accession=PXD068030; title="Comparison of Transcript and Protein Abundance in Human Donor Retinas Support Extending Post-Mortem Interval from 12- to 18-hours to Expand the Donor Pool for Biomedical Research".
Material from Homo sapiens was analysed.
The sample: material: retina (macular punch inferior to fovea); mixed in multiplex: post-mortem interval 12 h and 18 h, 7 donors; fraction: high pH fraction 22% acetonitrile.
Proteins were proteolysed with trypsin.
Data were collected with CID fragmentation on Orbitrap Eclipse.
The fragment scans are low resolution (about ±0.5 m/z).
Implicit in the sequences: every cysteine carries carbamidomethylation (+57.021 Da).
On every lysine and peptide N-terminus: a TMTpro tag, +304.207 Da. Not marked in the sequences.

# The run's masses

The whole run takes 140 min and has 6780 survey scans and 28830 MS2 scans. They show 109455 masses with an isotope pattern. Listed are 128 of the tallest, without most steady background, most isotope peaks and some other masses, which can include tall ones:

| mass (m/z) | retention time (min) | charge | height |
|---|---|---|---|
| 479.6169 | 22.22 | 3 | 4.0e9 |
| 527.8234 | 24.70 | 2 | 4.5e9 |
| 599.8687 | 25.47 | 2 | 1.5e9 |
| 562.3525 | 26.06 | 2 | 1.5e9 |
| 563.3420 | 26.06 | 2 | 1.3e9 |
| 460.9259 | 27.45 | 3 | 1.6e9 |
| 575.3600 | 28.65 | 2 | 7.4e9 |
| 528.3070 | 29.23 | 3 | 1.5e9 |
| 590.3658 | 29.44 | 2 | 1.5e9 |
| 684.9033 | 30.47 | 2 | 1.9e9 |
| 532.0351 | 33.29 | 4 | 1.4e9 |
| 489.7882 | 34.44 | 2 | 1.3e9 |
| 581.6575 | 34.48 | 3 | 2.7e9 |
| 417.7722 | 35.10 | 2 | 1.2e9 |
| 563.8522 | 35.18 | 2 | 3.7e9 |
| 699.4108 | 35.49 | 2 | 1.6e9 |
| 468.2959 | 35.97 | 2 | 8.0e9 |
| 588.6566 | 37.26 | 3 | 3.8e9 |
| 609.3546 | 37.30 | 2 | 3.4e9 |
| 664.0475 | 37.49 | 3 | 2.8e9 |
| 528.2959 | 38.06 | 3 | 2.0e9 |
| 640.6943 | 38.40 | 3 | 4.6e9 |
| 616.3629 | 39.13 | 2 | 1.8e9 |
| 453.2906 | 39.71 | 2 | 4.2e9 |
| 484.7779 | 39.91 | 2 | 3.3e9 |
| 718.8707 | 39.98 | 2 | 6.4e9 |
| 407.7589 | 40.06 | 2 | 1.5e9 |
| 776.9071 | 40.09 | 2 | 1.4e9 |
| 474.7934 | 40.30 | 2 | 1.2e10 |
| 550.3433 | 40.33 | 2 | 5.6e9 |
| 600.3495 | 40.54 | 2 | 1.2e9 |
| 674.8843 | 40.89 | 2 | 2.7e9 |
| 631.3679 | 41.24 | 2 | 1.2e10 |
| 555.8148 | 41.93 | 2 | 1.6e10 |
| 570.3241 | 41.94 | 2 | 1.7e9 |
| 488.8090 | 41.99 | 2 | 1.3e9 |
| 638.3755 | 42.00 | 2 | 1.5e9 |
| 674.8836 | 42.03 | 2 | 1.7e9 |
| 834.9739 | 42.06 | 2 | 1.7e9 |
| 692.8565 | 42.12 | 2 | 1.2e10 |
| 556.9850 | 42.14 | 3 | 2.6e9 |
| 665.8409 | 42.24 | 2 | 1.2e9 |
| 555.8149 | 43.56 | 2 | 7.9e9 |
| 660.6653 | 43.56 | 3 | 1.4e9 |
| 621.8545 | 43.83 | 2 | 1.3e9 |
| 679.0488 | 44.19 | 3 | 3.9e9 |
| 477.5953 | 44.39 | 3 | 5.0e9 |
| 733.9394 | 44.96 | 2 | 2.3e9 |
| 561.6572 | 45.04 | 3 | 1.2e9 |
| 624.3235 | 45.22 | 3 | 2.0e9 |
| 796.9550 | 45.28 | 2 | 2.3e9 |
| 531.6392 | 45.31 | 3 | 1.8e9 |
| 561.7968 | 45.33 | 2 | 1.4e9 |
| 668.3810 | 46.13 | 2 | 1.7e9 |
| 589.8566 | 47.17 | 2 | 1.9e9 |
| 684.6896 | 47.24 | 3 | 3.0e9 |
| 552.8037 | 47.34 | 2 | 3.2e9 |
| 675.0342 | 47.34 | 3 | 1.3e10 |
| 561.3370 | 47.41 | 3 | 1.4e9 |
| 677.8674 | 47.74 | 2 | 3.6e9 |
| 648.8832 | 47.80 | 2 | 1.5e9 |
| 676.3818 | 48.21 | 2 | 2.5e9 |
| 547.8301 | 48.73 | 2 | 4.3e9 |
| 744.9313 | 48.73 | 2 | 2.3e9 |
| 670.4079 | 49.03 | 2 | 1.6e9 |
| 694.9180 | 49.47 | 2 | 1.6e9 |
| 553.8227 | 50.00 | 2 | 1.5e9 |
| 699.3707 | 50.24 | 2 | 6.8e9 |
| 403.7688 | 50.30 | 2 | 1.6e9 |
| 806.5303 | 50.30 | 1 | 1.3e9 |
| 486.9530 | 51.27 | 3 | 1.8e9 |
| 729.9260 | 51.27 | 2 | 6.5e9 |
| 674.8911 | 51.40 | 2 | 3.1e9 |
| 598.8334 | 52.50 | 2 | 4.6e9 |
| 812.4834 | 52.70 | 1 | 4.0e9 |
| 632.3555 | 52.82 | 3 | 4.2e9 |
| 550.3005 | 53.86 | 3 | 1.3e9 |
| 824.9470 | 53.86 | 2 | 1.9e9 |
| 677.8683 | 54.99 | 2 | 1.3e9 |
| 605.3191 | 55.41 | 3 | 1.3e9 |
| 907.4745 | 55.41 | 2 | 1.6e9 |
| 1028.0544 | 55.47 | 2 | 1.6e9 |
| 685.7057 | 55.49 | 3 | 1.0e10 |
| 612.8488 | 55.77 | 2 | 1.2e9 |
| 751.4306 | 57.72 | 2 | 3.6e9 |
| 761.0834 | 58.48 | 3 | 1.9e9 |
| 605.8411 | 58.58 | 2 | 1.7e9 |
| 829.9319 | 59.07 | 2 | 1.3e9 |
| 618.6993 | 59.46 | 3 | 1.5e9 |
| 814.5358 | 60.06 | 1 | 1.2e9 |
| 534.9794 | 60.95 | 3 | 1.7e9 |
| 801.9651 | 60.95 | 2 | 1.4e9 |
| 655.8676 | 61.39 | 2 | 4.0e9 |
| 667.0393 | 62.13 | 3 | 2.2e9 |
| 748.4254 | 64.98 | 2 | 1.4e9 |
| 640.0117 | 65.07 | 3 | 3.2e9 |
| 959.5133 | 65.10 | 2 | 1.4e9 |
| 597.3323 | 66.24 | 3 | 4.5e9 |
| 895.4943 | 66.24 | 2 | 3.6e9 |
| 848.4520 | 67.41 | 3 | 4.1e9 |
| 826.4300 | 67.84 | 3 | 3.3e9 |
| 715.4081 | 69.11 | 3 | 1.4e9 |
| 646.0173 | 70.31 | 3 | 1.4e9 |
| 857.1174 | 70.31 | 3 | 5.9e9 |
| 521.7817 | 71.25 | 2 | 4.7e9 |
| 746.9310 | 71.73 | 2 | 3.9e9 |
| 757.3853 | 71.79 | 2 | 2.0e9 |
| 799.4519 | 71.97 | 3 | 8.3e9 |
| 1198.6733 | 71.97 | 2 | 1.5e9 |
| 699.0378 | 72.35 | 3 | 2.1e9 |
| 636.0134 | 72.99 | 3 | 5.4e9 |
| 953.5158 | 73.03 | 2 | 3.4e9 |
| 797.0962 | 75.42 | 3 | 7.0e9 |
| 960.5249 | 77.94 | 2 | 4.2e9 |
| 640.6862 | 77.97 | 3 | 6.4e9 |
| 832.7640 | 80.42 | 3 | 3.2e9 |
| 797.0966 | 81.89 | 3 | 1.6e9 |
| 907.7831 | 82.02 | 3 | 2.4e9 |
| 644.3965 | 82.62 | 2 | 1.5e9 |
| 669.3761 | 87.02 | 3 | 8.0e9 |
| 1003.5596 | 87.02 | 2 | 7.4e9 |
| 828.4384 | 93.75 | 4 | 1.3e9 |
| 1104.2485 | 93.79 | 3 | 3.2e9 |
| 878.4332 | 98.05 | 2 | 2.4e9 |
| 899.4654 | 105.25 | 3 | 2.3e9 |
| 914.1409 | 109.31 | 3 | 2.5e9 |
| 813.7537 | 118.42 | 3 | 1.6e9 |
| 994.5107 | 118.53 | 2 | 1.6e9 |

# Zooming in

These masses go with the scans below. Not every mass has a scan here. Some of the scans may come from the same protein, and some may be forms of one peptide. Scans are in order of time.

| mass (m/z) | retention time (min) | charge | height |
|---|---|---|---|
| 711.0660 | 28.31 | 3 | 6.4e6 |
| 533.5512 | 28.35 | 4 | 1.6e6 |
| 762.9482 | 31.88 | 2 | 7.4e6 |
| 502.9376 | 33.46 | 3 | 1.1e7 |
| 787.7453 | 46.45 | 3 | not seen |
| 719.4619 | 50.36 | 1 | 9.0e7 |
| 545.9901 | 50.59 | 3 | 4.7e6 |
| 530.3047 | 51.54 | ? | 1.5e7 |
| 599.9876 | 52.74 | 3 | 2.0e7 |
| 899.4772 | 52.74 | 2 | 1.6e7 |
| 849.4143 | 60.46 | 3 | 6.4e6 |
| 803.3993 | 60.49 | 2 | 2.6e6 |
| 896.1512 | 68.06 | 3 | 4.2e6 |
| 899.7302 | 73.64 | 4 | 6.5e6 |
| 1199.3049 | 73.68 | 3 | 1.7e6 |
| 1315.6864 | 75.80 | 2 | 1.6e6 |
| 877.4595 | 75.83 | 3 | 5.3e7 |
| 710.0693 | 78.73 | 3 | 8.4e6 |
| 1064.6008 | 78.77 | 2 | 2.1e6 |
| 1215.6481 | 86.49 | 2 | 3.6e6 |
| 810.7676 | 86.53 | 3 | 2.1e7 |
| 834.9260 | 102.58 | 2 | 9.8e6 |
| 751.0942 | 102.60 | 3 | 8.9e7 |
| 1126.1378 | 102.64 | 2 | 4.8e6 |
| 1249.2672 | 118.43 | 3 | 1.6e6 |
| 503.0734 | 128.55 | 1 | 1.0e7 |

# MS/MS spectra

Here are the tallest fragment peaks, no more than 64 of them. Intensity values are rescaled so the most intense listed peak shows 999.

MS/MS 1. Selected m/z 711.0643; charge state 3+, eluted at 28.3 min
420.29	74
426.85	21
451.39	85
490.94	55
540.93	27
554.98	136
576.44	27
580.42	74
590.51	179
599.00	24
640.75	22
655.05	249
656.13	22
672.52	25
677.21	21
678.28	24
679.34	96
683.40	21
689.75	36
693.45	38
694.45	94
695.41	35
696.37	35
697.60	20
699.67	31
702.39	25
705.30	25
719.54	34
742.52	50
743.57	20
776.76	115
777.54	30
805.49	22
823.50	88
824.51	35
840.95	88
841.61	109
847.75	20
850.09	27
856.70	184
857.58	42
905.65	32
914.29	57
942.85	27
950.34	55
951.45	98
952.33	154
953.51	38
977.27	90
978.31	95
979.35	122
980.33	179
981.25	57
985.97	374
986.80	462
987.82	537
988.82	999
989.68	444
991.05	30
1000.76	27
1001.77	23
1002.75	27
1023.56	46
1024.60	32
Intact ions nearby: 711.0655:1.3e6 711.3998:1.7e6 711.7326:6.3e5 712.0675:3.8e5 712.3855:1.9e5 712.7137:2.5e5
Interpreted peaks: y1 at 451.39, y2 at 580.42, y3 at 694.45, y4 at 823.50, y6 at 1023.56, y7++ at 576.44, y9++ at 856.70, b1 at 420.29, b4++ at 554.98, b5++ at 590.51, b6++ at 655.05, b7++ at 719.54, b8++ at 776.76, b9++ at 840.95, y4-H2O at 805.49, y3 isotope at 695.41, y6 isotope at 1024.60
Plausible peptides:
- DKQQAEENEK (prob. 99%)
From: Raftlin (RFTN1, Q14699)

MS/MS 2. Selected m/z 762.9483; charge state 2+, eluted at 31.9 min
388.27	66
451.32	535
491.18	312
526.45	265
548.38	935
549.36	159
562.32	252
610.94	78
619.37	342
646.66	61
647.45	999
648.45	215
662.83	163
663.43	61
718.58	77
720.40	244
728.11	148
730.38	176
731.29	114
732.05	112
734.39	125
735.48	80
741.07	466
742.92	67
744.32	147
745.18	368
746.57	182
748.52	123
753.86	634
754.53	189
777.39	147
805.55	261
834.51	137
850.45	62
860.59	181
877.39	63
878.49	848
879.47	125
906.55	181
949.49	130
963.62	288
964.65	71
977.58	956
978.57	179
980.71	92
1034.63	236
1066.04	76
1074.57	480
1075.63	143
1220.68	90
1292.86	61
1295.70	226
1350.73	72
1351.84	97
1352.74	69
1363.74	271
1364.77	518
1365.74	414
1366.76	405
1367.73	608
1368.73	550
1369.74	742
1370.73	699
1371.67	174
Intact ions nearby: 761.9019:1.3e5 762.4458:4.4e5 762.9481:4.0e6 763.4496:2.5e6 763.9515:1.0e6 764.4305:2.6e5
Interpreted peaks: y1 at 451.32, y3 at 647.45, y4 at 748.52, y5 at 805.55, y6 at 906.55, y7 at 963.62, y8 at 1034.63, b2 at 491.18, b3 at 562.32, b4 at 619.37, b5 at 720.40, b6 at 777.39, b7 at 878.49, b9 at 1074.57, a7 at 850.45, parent-H2O++ at 753.86, y3 isotope at 648.45, b7 isotope at 879.47, y7 isotope at 964.65, b9 isotope at 1075.63
Plausible peptides:
- GEAGTGTPVK (prob. 99%)
From: 5-oxoprolinase (OPLAH, O14841)

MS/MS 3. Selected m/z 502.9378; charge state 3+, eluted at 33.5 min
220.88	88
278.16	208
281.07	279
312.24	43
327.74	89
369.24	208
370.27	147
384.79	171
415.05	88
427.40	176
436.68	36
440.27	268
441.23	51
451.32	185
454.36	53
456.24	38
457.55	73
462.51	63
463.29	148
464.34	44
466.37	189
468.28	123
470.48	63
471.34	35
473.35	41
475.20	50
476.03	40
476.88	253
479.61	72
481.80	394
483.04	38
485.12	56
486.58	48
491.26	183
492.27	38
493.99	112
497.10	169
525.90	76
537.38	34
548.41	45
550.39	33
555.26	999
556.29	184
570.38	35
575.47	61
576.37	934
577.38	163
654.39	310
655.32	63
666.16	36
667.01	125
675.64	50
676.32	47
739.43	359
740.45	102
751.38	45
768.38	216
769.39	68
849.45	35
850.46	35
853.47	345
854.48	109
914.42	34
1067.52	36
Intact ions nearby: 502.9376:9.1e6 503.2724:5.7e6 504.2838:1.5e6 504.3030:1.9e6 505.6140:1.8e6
Interpreted peaks: y2 at 312.24, y3 at 369.24, y4 at 440.27, y4++ at 220.88, y5 at 555.26, y5++ at 278.16, y6 at 654.39, y6++ at 327.74, y7 at 768.38, y7++ at 384.79, y8++ at 466.37, b2 at 463.29, b3 at 576.37, b4 at 739.43, b5 at 853.47, b5++ at 427.40, b6++ at 476.88, b7 at 1067.52, b10++ at 667.01, y7-NH3 at 751.38, y8-NH3 at 914.42, a3 at 548.41, parent-H2O+++ at 497.10, y4 isotope at 441.23, b2 isotope at 464.34, y5 isotope at 556.29, b3 isotope at 577.38, y6 isotope at 655.32, b4 isotope at 740.45, y7 isotope at 769.39, b5 isotope at 854.48
Plausible peptides:
- SALYNVDAGHR (prob. 99%)
From: Prohibitin 1 (PHB1, P35232)

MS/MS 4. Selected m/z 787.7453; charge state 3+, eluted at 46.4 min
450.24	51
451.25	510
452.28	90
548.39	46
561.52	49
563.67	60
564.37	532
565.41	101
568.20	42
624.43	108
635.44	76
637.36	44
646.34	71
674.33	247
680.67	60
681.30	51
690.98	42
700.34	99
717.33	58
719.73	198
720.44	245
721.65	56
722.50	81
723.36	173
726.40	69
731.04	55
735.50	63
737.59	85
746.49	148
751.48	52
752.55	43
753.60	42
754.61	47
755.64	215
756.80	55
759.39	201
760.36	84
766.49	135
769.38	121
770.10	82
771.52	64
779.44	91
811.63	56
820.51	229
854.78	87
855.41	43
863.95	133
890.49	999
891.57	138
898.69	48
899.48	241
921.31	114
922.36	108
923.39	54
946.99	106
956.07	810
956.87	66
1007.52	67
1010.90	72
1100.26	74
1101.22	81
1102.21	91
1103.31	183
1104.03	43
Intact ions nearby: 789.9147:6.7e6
Interpreted peaks: y1 at 451.25, y2 at 564.37, y3 at 635.44, y4 at 722.50, y5 at 779.44, b11++ at 735.50, b13++ at 820.51, b14++ at 863.95, b15++ at 899.48, b16++ at 956.07, b15-H2O++ at 890.49, b16-H2O++ at 946.99, y1 isotope at 452.28, y2 isotope at 565.41
Plausible peptides:
- ASAQQEN[+0.9840]SSTCIGSAIK (prob. 60%)
- ASAQ[+0.9840]QENSSTCIGSAIK (prob. 10%)
- ASAQQ[+0.9840]ENSSTCIGSAIK (prob. 10%)
Same sequence; the site is what is uncertain.
From: CDKN2A-interacting protein (CDKN2AIP, Q9NXV6), if the peptide is right

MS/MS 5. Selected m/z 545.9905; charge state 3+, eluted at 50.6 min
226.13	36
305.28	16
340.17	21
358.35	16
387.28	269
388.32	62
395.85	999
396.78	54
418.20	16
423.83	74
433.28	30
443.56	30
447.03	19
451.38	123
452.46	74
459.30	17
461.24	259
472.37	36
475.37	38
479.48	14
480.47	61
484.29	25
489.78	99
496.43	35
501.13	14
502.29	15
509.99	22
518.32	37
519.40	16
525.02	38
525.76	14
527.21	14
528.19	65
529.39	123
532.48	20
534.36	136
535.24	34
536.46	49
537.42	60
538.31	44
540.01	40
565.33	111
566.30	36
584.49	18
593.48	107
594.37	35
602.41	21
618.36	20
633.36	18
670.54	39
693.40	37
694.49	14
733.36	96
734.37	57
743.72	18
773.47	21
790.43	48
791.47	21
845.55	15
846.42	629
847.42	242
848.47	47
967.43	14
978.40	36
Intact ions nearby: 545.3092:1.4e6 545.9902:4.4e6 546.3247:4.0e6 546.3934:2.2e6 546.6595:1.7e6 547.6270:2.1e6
Interpreted peaks: y1 at 451.38, y1++ at 226.13, y2 at 565.33, y3 at 693.40, y4 at 790.43, y4++ at 395.85, y6++ at 509.99, b3 at 618.36, b4 at 733.36, b5 at 846.42, b5++ at 423.83, b6++ at 472.37, b8++ at 593.48, y1-H2O at 433.28, b2-H2O at 529.39, y2 isotope at 566.30, y3 isotope at 694.49, b4 isotope at 734.37, y4 isotope at 791.47, b5 isotope at 847.42
Plausible peptides:
- ELADLPQNK (prob. 99%)
From: CDKN2A-interacting protein (CDKN2AIP, Q9NXV6)

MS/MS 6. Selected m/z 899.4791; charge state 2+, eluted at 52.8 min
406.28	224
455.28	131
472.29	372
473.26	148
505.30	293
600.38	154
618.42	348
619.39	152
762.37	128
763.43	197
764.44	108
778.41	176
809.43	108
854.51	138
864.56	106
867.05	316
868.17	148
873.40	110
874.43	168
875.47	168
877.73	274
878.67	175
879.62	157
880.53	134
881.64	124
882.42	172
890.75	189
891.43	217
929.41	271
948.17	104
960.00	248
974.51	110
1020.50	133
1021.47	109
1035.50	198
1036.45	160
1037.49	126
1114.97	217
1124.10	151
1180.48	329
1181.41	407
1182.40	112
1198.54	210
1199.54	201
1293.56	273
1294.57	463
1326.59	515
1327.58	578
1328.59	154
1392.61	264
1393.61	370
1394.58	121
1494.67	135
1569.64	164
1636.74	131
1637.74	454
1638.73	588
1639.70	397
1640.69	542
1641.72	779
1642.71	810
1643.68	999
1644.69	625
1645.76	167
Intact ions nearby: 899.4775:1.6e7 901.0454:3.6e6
Interpreted peaks: y4 at 472.29, y6 at 763.43, y7 at 891.43, y8 at 1020.50, y9 at 1180.48, y10 at 1293.56, y11 at 1392.61, b1 at 406.28, b2 at 505.30, b3 at 618.42, b4 at 778.41, b6 at 1035.50, b7 at 1198.54, b8 at 1326.59, y4-NH3 at 455.28, y7-H2O at 873.40, y7-NH3 at 874.43, b3-H2O or y5 at 600.38, parent-H2O++ at 890.75, y4 isotope at 473.26, b3 isotope at 619.39, y6 isotope at 764.44, y8 isotope at 1021.47, b6 isotope at 1036.45
Plausible peptides:
- TVLCEQYQPSLR (prob. 99%)
From: Golgi to ER traffic protein 4 homolog (GET4, Q7L5D6)

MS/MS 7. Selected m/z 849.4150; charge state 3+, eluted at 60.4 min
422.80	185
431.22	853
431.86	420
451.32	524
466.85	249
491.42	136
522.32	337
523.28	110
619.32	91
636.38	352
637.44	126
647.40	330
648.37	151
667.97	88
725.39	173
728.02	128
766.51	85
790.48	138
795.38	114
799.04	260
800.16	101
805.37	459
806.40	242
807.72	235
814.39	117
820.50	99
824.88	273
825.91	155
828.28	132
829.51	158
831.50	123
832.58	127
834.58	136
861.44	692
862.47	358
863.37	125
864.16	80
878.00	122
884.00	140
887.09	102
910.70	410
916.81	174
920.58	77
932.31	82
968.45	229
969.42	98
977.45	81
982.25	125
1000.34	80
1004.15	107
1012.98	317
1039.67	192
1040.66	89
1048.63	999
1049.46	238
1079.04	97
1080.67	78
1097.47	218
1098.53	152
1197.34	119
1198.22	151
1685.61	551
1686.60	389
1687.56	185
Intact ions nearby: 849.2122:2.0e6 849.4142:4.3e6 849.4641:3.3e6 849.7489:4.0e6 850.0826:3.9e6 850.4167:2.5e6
Interpreted peaks: y1 at 451.32, y2 at 522.32, y3 at 636.38, y5 at 861.44, y5++ at 431.22, y6++ at 466.85, y10++ at 667.97, y11++ at 725.39, b4 at 805.37, b5 at 968.45, b6 at 1097.47, b11++ at 807.72, b12 at 1685.61, b15++ at 1012.98, b16++ at 1048.63, y3-NH3 at 619.32, b6-NH3 at 1080.67, y2 isotope at 523.28, y3 isotope at 637.44, b4 isotope at 806.40, y5 isotope at 862.47, b5 isotope at 969.42, b6 isotope at 1098.53, b12 isotope at 1686.60
Plausible peptides:
- WSNIYEDN[+0.9840]GDDAPQNAK (prob. 90%)
From: UPF0690 protein C1orf52 (C1orf52, Q8N6N3)

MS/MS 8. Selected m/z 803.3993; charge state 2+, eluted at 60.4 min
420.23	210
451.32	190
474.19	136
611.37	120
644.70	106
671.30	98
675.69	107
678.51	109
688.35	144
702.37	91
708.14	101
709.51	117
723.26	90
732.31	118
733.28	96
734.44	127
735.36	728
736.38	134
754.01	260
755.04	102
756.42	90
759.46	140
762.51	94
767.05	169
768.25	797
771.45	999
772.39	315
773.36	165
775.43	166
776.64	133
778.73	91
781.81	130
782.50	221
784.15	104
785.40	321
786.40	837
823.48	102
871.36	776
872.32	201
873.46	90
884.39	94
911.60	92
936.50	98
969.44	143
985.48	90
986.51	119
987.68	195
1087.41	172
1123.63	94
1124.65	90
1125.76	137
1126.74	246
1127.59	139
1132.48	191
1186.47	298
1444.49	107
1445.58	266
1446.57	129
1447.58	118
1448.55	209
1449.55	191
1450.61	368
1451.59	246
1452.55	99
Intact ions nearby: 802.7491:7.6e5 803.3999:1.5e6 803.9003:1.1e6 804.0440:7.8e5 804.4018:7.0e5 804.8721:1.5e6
Interpreted peaks: y4 at 474.19, y7 at 871.36, y8 at 986.51, y9 at 1087.41, y10 at 1186.47, b1 at 420.23, b4 at 735.36, b6 at 969.44, b7 at 1132.48, b4 isotope at 736.38, y7 isotope at 872.32
Plausible peptides:
- DVTDSFYPAMR (prob. 99%)
From: DNA ligase 4 (LIG4, P49917)

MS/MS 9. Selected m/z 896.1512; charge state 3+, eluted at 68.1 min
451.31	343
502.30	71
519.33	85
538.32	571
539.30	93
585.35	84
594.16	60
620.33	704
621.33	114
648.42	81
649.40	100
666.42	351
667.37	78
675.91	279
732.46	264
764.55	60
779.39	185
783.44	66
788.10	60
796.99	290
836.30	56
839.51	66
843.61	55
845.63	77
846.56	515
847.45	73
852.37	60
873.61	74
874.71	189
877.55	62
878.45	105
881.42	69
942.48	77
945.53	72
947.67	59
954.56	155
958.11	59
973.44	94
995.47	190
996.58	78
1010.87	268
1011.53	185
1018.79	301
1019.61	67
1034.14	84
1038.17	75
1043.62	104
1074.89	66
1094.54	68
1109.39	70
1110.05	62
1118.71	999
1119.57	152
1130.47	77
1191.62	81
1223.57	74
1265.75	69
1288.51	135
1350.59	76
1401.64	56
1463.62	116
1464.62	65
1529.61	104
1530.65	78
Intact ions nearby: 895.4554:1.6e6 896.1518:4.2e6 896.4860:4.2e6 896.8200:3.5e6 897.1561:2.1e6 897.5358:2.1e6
Interpreted peaks: y1 at 451.31, y2 at 538.32, y3 at 666.42, y4 at 779.39, y6 at 995.47, y7 at 1094.54, y8 at 1223.57, y16++ at 1034.14, b2 at 519.33, b3 at 620.33, b6 at 942.48, b7 at 1043.62, b8 at 1130.47, b10 at 1350.59, b10++ at 675.91, b11 at 1463.62, b11++ at 732.46, b12++ at 796.99, b13++ at 846.56, b15++ at 954.56, b16++ at 1010.87, b18++ at 1118.71, y3-H2O at 648.42, y3-NH3 at 649.40, y5-NH3 at 877.55, b9-H2O++ at 585.35, b12-H2O++ at 788.10, b15-H2O++ at 945.53, y2 isotope at 539.30, b3 isotope at 621.33, y3 isotope at 667.37, y6 isotope at 996.58, b11 isotope at 1464.62
Plausible peptides:
- DVTPPQTSGYIEVTDLQSK (prob. 99%)
From: von Willebrand factor A domain-containing protein 8 (VWA8, A3KMH1)

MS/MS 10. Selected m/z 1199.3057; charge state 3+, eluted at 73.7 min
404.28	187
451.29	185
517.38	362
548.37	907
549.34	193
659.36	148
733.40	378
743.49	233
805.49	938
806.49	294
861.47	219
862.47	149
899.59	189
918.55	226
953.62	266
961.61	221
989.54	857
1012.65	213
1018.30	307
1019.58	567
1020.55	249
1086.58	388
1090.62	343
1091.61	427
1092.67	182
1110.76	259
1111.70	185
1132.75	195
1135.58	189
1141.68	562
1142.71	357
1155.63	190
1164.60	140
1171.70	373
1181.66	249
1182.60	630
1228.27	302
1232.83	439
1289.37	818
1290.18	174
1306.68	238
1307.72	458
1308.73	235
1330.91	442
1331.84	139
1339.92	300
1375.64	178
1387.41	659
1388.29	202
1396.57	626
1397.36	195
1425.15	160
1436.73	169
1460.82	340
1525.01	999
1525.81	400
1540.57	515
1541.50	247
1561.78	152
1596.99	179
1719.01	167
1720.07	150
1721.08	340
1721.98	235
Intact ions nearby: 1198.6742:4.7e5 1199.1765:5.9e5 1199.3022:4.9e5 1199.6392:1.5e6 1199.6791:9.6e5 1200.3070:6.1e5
Interpreted peaks: y1 at 451.29, y2 at 548.37, y5 at 805.49, y6 at 918.55, y7 at 1019.58, y8 at 1132.75, y10 at 1375.64, y12 at 1561.78, y20++ at 1228.27, y26++ at 1540.57, y27++ at 1596.99, b1 at 404.28, b2 at 517.38, b6 at 899.59, b7 at 1012.65, b8 at 1141.68, b15++ at 953.62, b16++ at 1018.30, b20++ at 1232.83, b21++ at 1289.37, b22++ at 1339.92, b23++ at 1396.57, b24++ at 1425.15, b26++ at 1525.01, y3-H2O at 659.36, b22-H2O++ at 1330.91, b23-H2O++ at 1387.41, y2 isotope at 549.34, y5 isotope at 806.49, y7 isotope at 1020.55, b8 isotope at 1142.71
Plausible peptides:
- VIPSVVIEPASNHEEEGENEITIGAEPK (prob. 99%)
From: Amphiphysin (AMPH, P49418)

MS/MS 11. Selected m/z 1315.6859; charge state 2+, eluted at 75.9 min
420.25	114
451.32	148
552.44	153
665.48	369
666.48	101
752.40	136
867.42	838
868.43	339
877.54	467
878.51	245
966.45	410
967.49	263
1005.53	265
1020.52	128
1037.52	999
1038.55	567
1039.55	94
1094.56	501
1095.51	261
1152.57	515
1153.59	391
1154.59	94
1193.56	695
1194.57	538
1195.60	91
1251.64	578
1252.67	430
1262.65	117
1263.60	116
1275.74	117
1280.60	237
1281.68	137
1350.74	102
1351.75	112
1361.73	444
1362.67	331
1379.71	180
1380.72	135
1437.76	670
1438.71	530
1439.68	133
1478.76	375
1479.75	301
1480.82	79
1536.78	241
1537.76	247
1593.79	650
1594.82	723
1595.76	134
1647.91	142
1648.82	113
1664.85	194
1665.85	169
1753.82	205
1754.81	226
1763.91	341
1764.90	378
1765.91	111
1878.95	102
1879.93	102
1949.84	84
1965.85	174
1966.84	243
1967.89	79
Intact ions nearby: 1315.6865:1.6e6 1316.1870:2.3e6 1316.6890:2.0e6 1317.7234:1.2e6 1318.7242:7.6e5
Interpreted peaks: y1 at 451.32, y2 at 552.44, y3 at 665.48, y5 at 877.54, y6 at 1037.52, y7 at 1152.57, y8 at 1251.64, y9 at 1350.74, y10 at 1437.76, y11 at 1536.78, y12 at 1664.85, y13 at 1763.91, y14 at 1878.95, b1 at 420.25, b4 at 752.40, b5 at 867.42, b6 at 966.45, b7 at 1094.56, b8 at 1193.56, b9 at 1280.60, b10 at 1379.71, b11 at 1478.76, b12 at 1593.79, b13 at 1753.82, b15 at 1965.85, y6-NH3 at 1020.52, y12-NH3 at 1647.91, b9-H2O at 1262.65, b10-H2O at 1361.73, y3 isotope at 666.48, b5 isotope at 868.43, y5 isotope at 878.51, b6 isotope at 967.49, y6 isotope at 1038.55, b7 isotope at 1095.51, y7 isotope at 1153.59, b8 isotope at 1194.57, y8 isotope at 1252.67, b9 isotope at 1281.68, b10-H2O isotope at 1362.67, b10 isotope at 1380.72, y10 isotope at 1438.71, b11 isotope at 1479.75, y11 isotope at 1537.76, b12 isotope at 1594.82, y12-NH3 isotope at 1648.82, y12 isotope at 1665.85, b13 isotope at 1754.81, y13 isotope at 1764.90, y14 isotope at 1879.93, b15 isotope at 1966.84
Plausible peptides:
- DNFADVQVSVVDCPDLTK (prob. 99%)
From: Ester hydrolase C11orf54 (C11orf54, Q9H0W9)

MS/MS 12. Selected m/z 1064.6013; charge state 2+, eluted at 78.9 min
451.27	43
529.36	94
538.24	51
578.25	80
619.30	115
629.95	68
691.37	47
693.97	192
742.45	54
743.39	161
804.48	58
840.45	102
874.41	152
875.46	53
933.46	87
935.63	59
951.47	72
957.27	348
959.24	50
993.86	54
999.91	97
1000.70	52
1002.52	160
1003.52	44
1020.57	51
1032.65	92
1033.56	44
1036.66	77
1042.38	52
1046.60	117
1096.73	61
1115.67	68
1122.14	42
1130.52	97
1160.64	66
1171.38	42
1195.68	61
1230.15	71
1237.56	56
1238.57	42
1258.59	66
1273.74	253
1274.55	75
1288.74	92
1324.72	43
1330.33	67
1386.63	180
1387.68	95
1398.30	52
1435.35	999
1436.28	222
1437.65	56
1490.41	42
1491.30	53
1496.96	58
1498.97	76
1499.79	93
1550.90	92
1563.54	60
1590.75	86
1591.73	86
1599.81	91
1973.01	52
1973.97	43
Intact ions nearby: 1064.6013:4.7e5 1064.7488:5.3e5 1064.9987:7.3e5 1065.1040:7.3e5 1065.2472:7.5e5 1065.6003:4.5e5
Interpreted peaks: y5 at 529.36, y7 at 743.39, y8 at 840.45, y11 at 1195.68, y12 at 1324.72, y13 at 1437.65, y14 at 1550.90, b3 at 578.25, b4 at 691.37, b5 at 804.48, b6 at 933.46, b7 at 1032.65, b8 at 1160.64, b9 at 1288.74, b12 at 1599.81, y9-NH3 at 951.47, b7 isotope at 1033.56
Plausible peptides:
- TGDLLEVQQPVDLGALR (prob. 99%)
From: 5-oxoprolinase (OPLAH, O14841)

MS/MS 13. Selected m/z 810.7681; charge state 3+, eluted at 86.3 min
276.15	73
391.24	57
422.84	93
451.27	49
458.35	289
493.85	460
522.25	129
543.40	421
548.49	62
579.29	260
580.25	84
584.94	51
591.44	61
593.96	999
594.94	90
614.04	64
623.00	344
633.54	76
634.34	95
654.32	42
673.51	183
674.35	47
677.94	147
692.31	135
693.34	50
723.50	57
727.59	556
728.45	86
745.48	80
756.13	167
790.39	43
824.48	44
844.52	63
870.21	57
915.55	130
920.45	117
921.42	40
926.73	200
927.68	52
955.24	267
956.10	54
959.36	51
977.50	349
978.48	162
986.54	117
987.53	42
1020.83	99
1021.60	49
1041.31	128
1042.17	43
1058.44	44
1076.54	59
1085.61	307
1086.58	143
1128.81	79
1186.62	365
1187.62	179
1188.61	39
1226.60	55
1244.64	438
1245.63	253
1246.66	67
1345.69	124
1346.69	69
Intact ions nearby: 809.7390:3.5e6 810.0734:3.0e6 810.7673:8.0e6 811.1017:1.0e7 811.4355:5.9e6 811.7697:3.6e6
Interpreted peaks: y2 at 276.15, y3 at 391.24, y4 at 522.25, y5 at 579.29, y6 at 692.31, y8 at 920.45, y9 at 977.50, y10 at 1076.54, y12 at 1244.64, y12++ at 623.00, y13 at 1345.69, y13++ at 673.51, b3 at 634.34, b5 at 844.52, b5++ at 422.84, b6 at 915.55, b6++ at 458.35, b7 at 986.54, b7++ at 493.85, b8 at 1085.61, b8++ at 543.40, b9 at 1186.62, b9++ at 593.96, b11++ at 677.94, b12++ at 727.59, b13++ at 756.13, b15++ at 870.21, b16++ at 926.73, b17++ at 955.24, b18++ at 1020.83, b20++ at 1128.81, y7-NH3 at 790.39, y12-H2O at 1226.60, b10-H2O++ at 633.54, y5 isotope at 580.25, y6 isotope at 693.34, y8 isotope at 921.42, y9 isotope at 978.48, b7 isotope at 987.53, b8 isotope at 1086.58, b9 isotope at 1187.62, y12 isotope at 1245.63, y13 isotope at 1346.69
Plausible peptides:
- AEEPLAAVTPAVGLDLGMDTR (prob. 99%)
From: Amphiphysin (AMPH, P49418)

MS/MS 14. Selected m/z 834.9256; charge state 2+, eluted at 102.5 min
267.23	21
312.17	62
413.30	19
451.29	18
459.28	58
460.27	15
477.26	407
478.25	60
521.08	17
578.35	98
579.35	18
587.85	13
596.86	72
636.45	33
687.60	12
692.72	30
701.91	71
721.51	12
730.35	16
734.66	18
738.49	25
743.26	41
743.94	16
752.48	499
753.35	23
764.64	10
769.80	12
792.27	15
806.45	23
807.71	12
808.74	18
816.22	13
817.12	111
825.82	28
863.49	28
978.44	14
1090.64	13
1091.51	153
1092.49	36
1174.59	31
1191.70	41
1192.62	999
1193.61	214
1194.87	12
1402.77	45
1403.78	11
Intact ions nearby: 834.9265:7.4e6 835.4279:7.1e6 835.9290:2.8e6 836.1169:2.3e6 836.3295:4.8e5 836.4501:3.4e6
Interpreted peaks: y2 at 267.23, y4 at 477.26, y5 at 578.35, y7 at 806.45, b4 at 863.49, b5 at 978.44, b6 at 1091.51, b7 at 1192.62, b9 at 1402.77, y4-H2O at 459.28, b7-H2O at 1174.59, parent-H2O++ at 825.82, y4-H2O isotope at 460.27, y4 isotope at 478.25, y5 isotope at 579.35, b6 isotope at 1092.49, b7 isotope at 1193.61, b9 isotope at 1403.78
Plausible peptides:
- DQWEDLTPLTF (prob. 99%)
From: V-type proton ATPase subunit S1 (ATP6AP1, Q15904)

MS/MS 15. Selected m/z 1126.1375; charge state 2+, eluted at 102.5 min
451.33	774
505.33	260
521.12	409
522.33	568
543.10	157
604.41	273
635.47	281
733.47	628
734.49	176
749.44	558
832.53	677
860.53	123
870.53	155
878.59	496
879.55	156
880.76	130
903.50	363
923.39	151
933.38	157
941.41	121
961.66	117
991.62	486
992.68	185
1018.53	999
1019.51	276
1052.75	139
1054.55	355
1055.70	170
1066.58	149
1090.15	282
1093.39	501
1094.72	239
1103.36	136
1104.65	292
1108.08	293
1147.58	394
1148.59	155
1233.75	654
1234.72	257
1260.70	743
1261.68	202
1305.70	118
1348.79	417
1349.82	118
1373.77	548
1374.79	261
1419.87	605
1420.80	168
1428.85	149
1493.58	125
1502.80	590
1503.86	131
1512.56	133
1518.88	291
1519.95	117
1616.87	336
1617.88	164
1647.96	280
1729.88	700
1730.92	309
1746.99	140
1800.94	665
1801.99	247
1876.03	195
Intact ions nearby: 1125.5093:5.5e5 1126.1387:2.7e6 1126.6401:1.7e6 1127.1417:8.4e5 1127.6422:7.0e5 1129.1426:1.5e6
Interpreted peaks: y1 at 451.33, y2 at 522.33, y3 at 635.47, y4 at 749.44, y5 at 878.59, y6 at 991.62, y7 at 1104.65, y8 at 1233.75, y9 at 1348.79, y10 at 1419.87, y11 at 1518.88, y12 at 1647.96, y13 at 1746.99, y14 at 1876.03, b2 at 505.33, b3 at 604.41, b4 at 733.47, b5 at 832.53, b6 at 903.50, b7 at 1018.53, b8 at 1147.58, b9 at 1260.70, b10 at 1373.77, b11 at 1502.80, b12 at 1616.87, b13 at 1729.88, b14 at 1800.94, y5-H2O at 860.53, b4 isotope at 734.49, y5 isotope at 879.55, y6 isotope at 992.68, b7 isotope at 1019.51, b8 isotope at 1148.59, y8 isotope at 1234.72, b9 isotope at 1261.68, y9 isotope at 1349.82, b10 isotope at 1374.79, y10 isotope at 1420.80, b11 isotope at 1503.86, y11 isotope at 1519.95, b12 isotope at 1617.88, b13 isotope at 1730.92, b14 isotope at 1801.99
Plausible peptides:
- AEVEVADELLENLAK (prob. 99%)
From: Golgi to ER traffic protein 4 homolog (GET4, Q7L5D6)

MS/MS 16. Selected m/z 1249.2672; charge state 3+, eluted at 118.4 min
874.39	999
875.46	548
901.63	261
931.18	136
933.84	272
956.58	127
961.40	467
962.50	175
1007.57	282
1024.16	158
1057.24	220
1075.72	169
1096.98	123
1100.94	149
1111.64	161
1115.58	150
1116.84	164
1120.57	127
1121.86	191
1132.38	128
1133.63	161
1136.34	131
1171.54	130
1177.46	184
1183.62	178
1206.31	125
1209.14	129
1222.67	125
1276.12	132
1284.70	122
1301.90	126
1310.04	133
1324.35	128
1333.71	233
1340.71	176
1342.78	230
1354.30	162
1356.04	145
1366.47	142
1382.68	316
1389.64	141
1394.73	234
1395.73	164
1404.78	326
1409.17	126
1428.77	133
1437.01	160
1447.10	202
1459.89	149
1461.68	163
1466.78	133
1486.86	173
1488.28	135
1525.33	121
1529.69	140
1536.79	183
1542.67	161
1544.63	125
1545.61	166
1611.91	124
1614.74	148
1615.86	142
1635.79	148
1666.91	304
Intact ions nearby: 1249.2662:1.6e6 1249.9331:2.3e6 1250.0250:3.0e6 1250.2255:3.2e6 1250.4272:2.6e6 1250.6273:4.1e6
Interpreted peaks: y7 at 874.39, y8 at 961.40, y10 at 1177.46, b10 at 1394.73, b12 at 1536.79, b8-NH3 at 1115.58, y7 isotope at 875.46, b10 isotope at 1395.73
Plausible peptides:
- QPFADVIGYVAAEEAFVNDIDESSPGTEWER (prob. 90%)
From: Isoform 3 of Clathrin light chain A (CLTA, P09496-3)

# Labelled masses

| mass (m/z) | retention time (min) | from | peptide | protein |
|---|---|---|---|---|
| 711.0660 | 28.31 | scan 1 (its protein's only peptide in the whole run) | DKQQAEENEK | RFTN1 (rests on one peptide) |
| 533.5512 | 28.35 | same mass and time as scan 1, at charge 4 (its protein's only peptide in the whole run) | DKQQAEENEK | RFTN1 (rests on one peptide) |
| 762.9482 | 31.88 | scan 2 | GEAGTGTPVK | OPLAH |
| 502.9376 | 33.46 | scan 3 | SALYNVDAGHR | PHB1 |
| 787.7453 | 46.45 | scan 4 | ASAQQEN[+0.9840]SSTCIGSAIK (uncertain) | CDKN2AIP, if the peptide is right |
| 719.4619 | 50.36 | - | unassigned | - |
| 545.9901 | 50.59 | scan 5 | ELADLPQNK | CDKN2AIP |
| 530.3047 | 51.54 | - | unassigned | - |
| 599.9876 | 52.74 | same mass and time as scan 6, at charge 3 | TVLCEQYQPSLR | GET4 |
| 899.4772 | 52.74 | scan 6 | TVLCEQYQPSLR | GET4 |
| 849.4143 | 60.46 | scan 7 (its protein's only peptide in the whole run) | WSNIYEDN[+0.9840]GDDAPQNAK | C1orf52 (rests on one peptide) |
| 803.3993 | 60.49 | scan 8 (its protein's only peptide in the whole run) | DVTDSFYPAMR | LIG4 (rests on one peptide) |
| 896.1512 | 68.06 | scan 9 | DVTPPQTSGYIEVTDLQSK | VWA8 |
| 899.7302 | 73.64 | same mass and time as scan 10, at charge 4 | VIPSVVIEPASNHEEEGENEITIGAEPK | AMPH |
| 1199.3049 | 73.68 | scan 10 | VIPSVVIEPASNHEEEGENEITIGAEPK | AMPH |
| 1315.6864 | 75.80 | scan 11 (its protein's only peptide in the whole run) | DNFADVQVSVVDCPDLTK | C11orf54 (rests on one peptide) |
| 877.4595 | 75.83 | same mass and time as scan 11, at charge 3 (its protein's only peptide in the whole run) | DNFADVQVSVVDCPDLTK | C11orf54 (rests on one peptide) |
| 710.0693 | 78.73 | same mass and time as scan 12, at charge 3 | TGDLLEVQQPVDLGALR | OPLAH |
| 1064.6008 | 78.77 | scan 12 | TGDLLEVQQPVDLGALR | OPLAH |
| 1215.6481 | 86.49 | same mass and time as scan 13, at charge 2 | AEEPLAAVTPAVGLDLGMDTR | AMPH |
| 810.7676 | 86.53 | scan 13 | AEEPLAAVTPAVGLDLGMDTR | AMPH |
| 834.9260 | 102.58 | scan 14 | DQWEDLTPLTF | ATP6AP1 |
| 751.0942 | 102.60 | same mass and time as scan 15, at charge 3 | AEVEVADELLENLAK | GET4 |
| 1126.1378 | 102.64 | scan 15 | AEVEVADELLENLAK | GET4 |
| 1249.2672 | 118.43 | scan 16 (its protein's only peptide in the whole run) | QPFADVIGYVAAEEAFVNDIDESSPGTEWER | CLTA (rests on one peptide) |
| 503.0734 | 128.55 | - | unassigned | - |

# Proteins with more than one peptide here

- Scans 2 and 12: 2 peptides of 5-oxoprolinase (OPLAH, O14841). These scans cover residues 145-154 and 157-173 of its 1288 residues.
- Scans 6 and 15: 2 peptides of Golgi to ER traffic protein 4 homolog (GET4, Q7L5D6). These scans cover residues 96-110 and 256-267 of its 327 residues.
- Scans 10 and 13: 2 peptides of Amphiphysin (AMPH, P49418). These scans cover residues 437-457 and 539-566 of its 695 residues.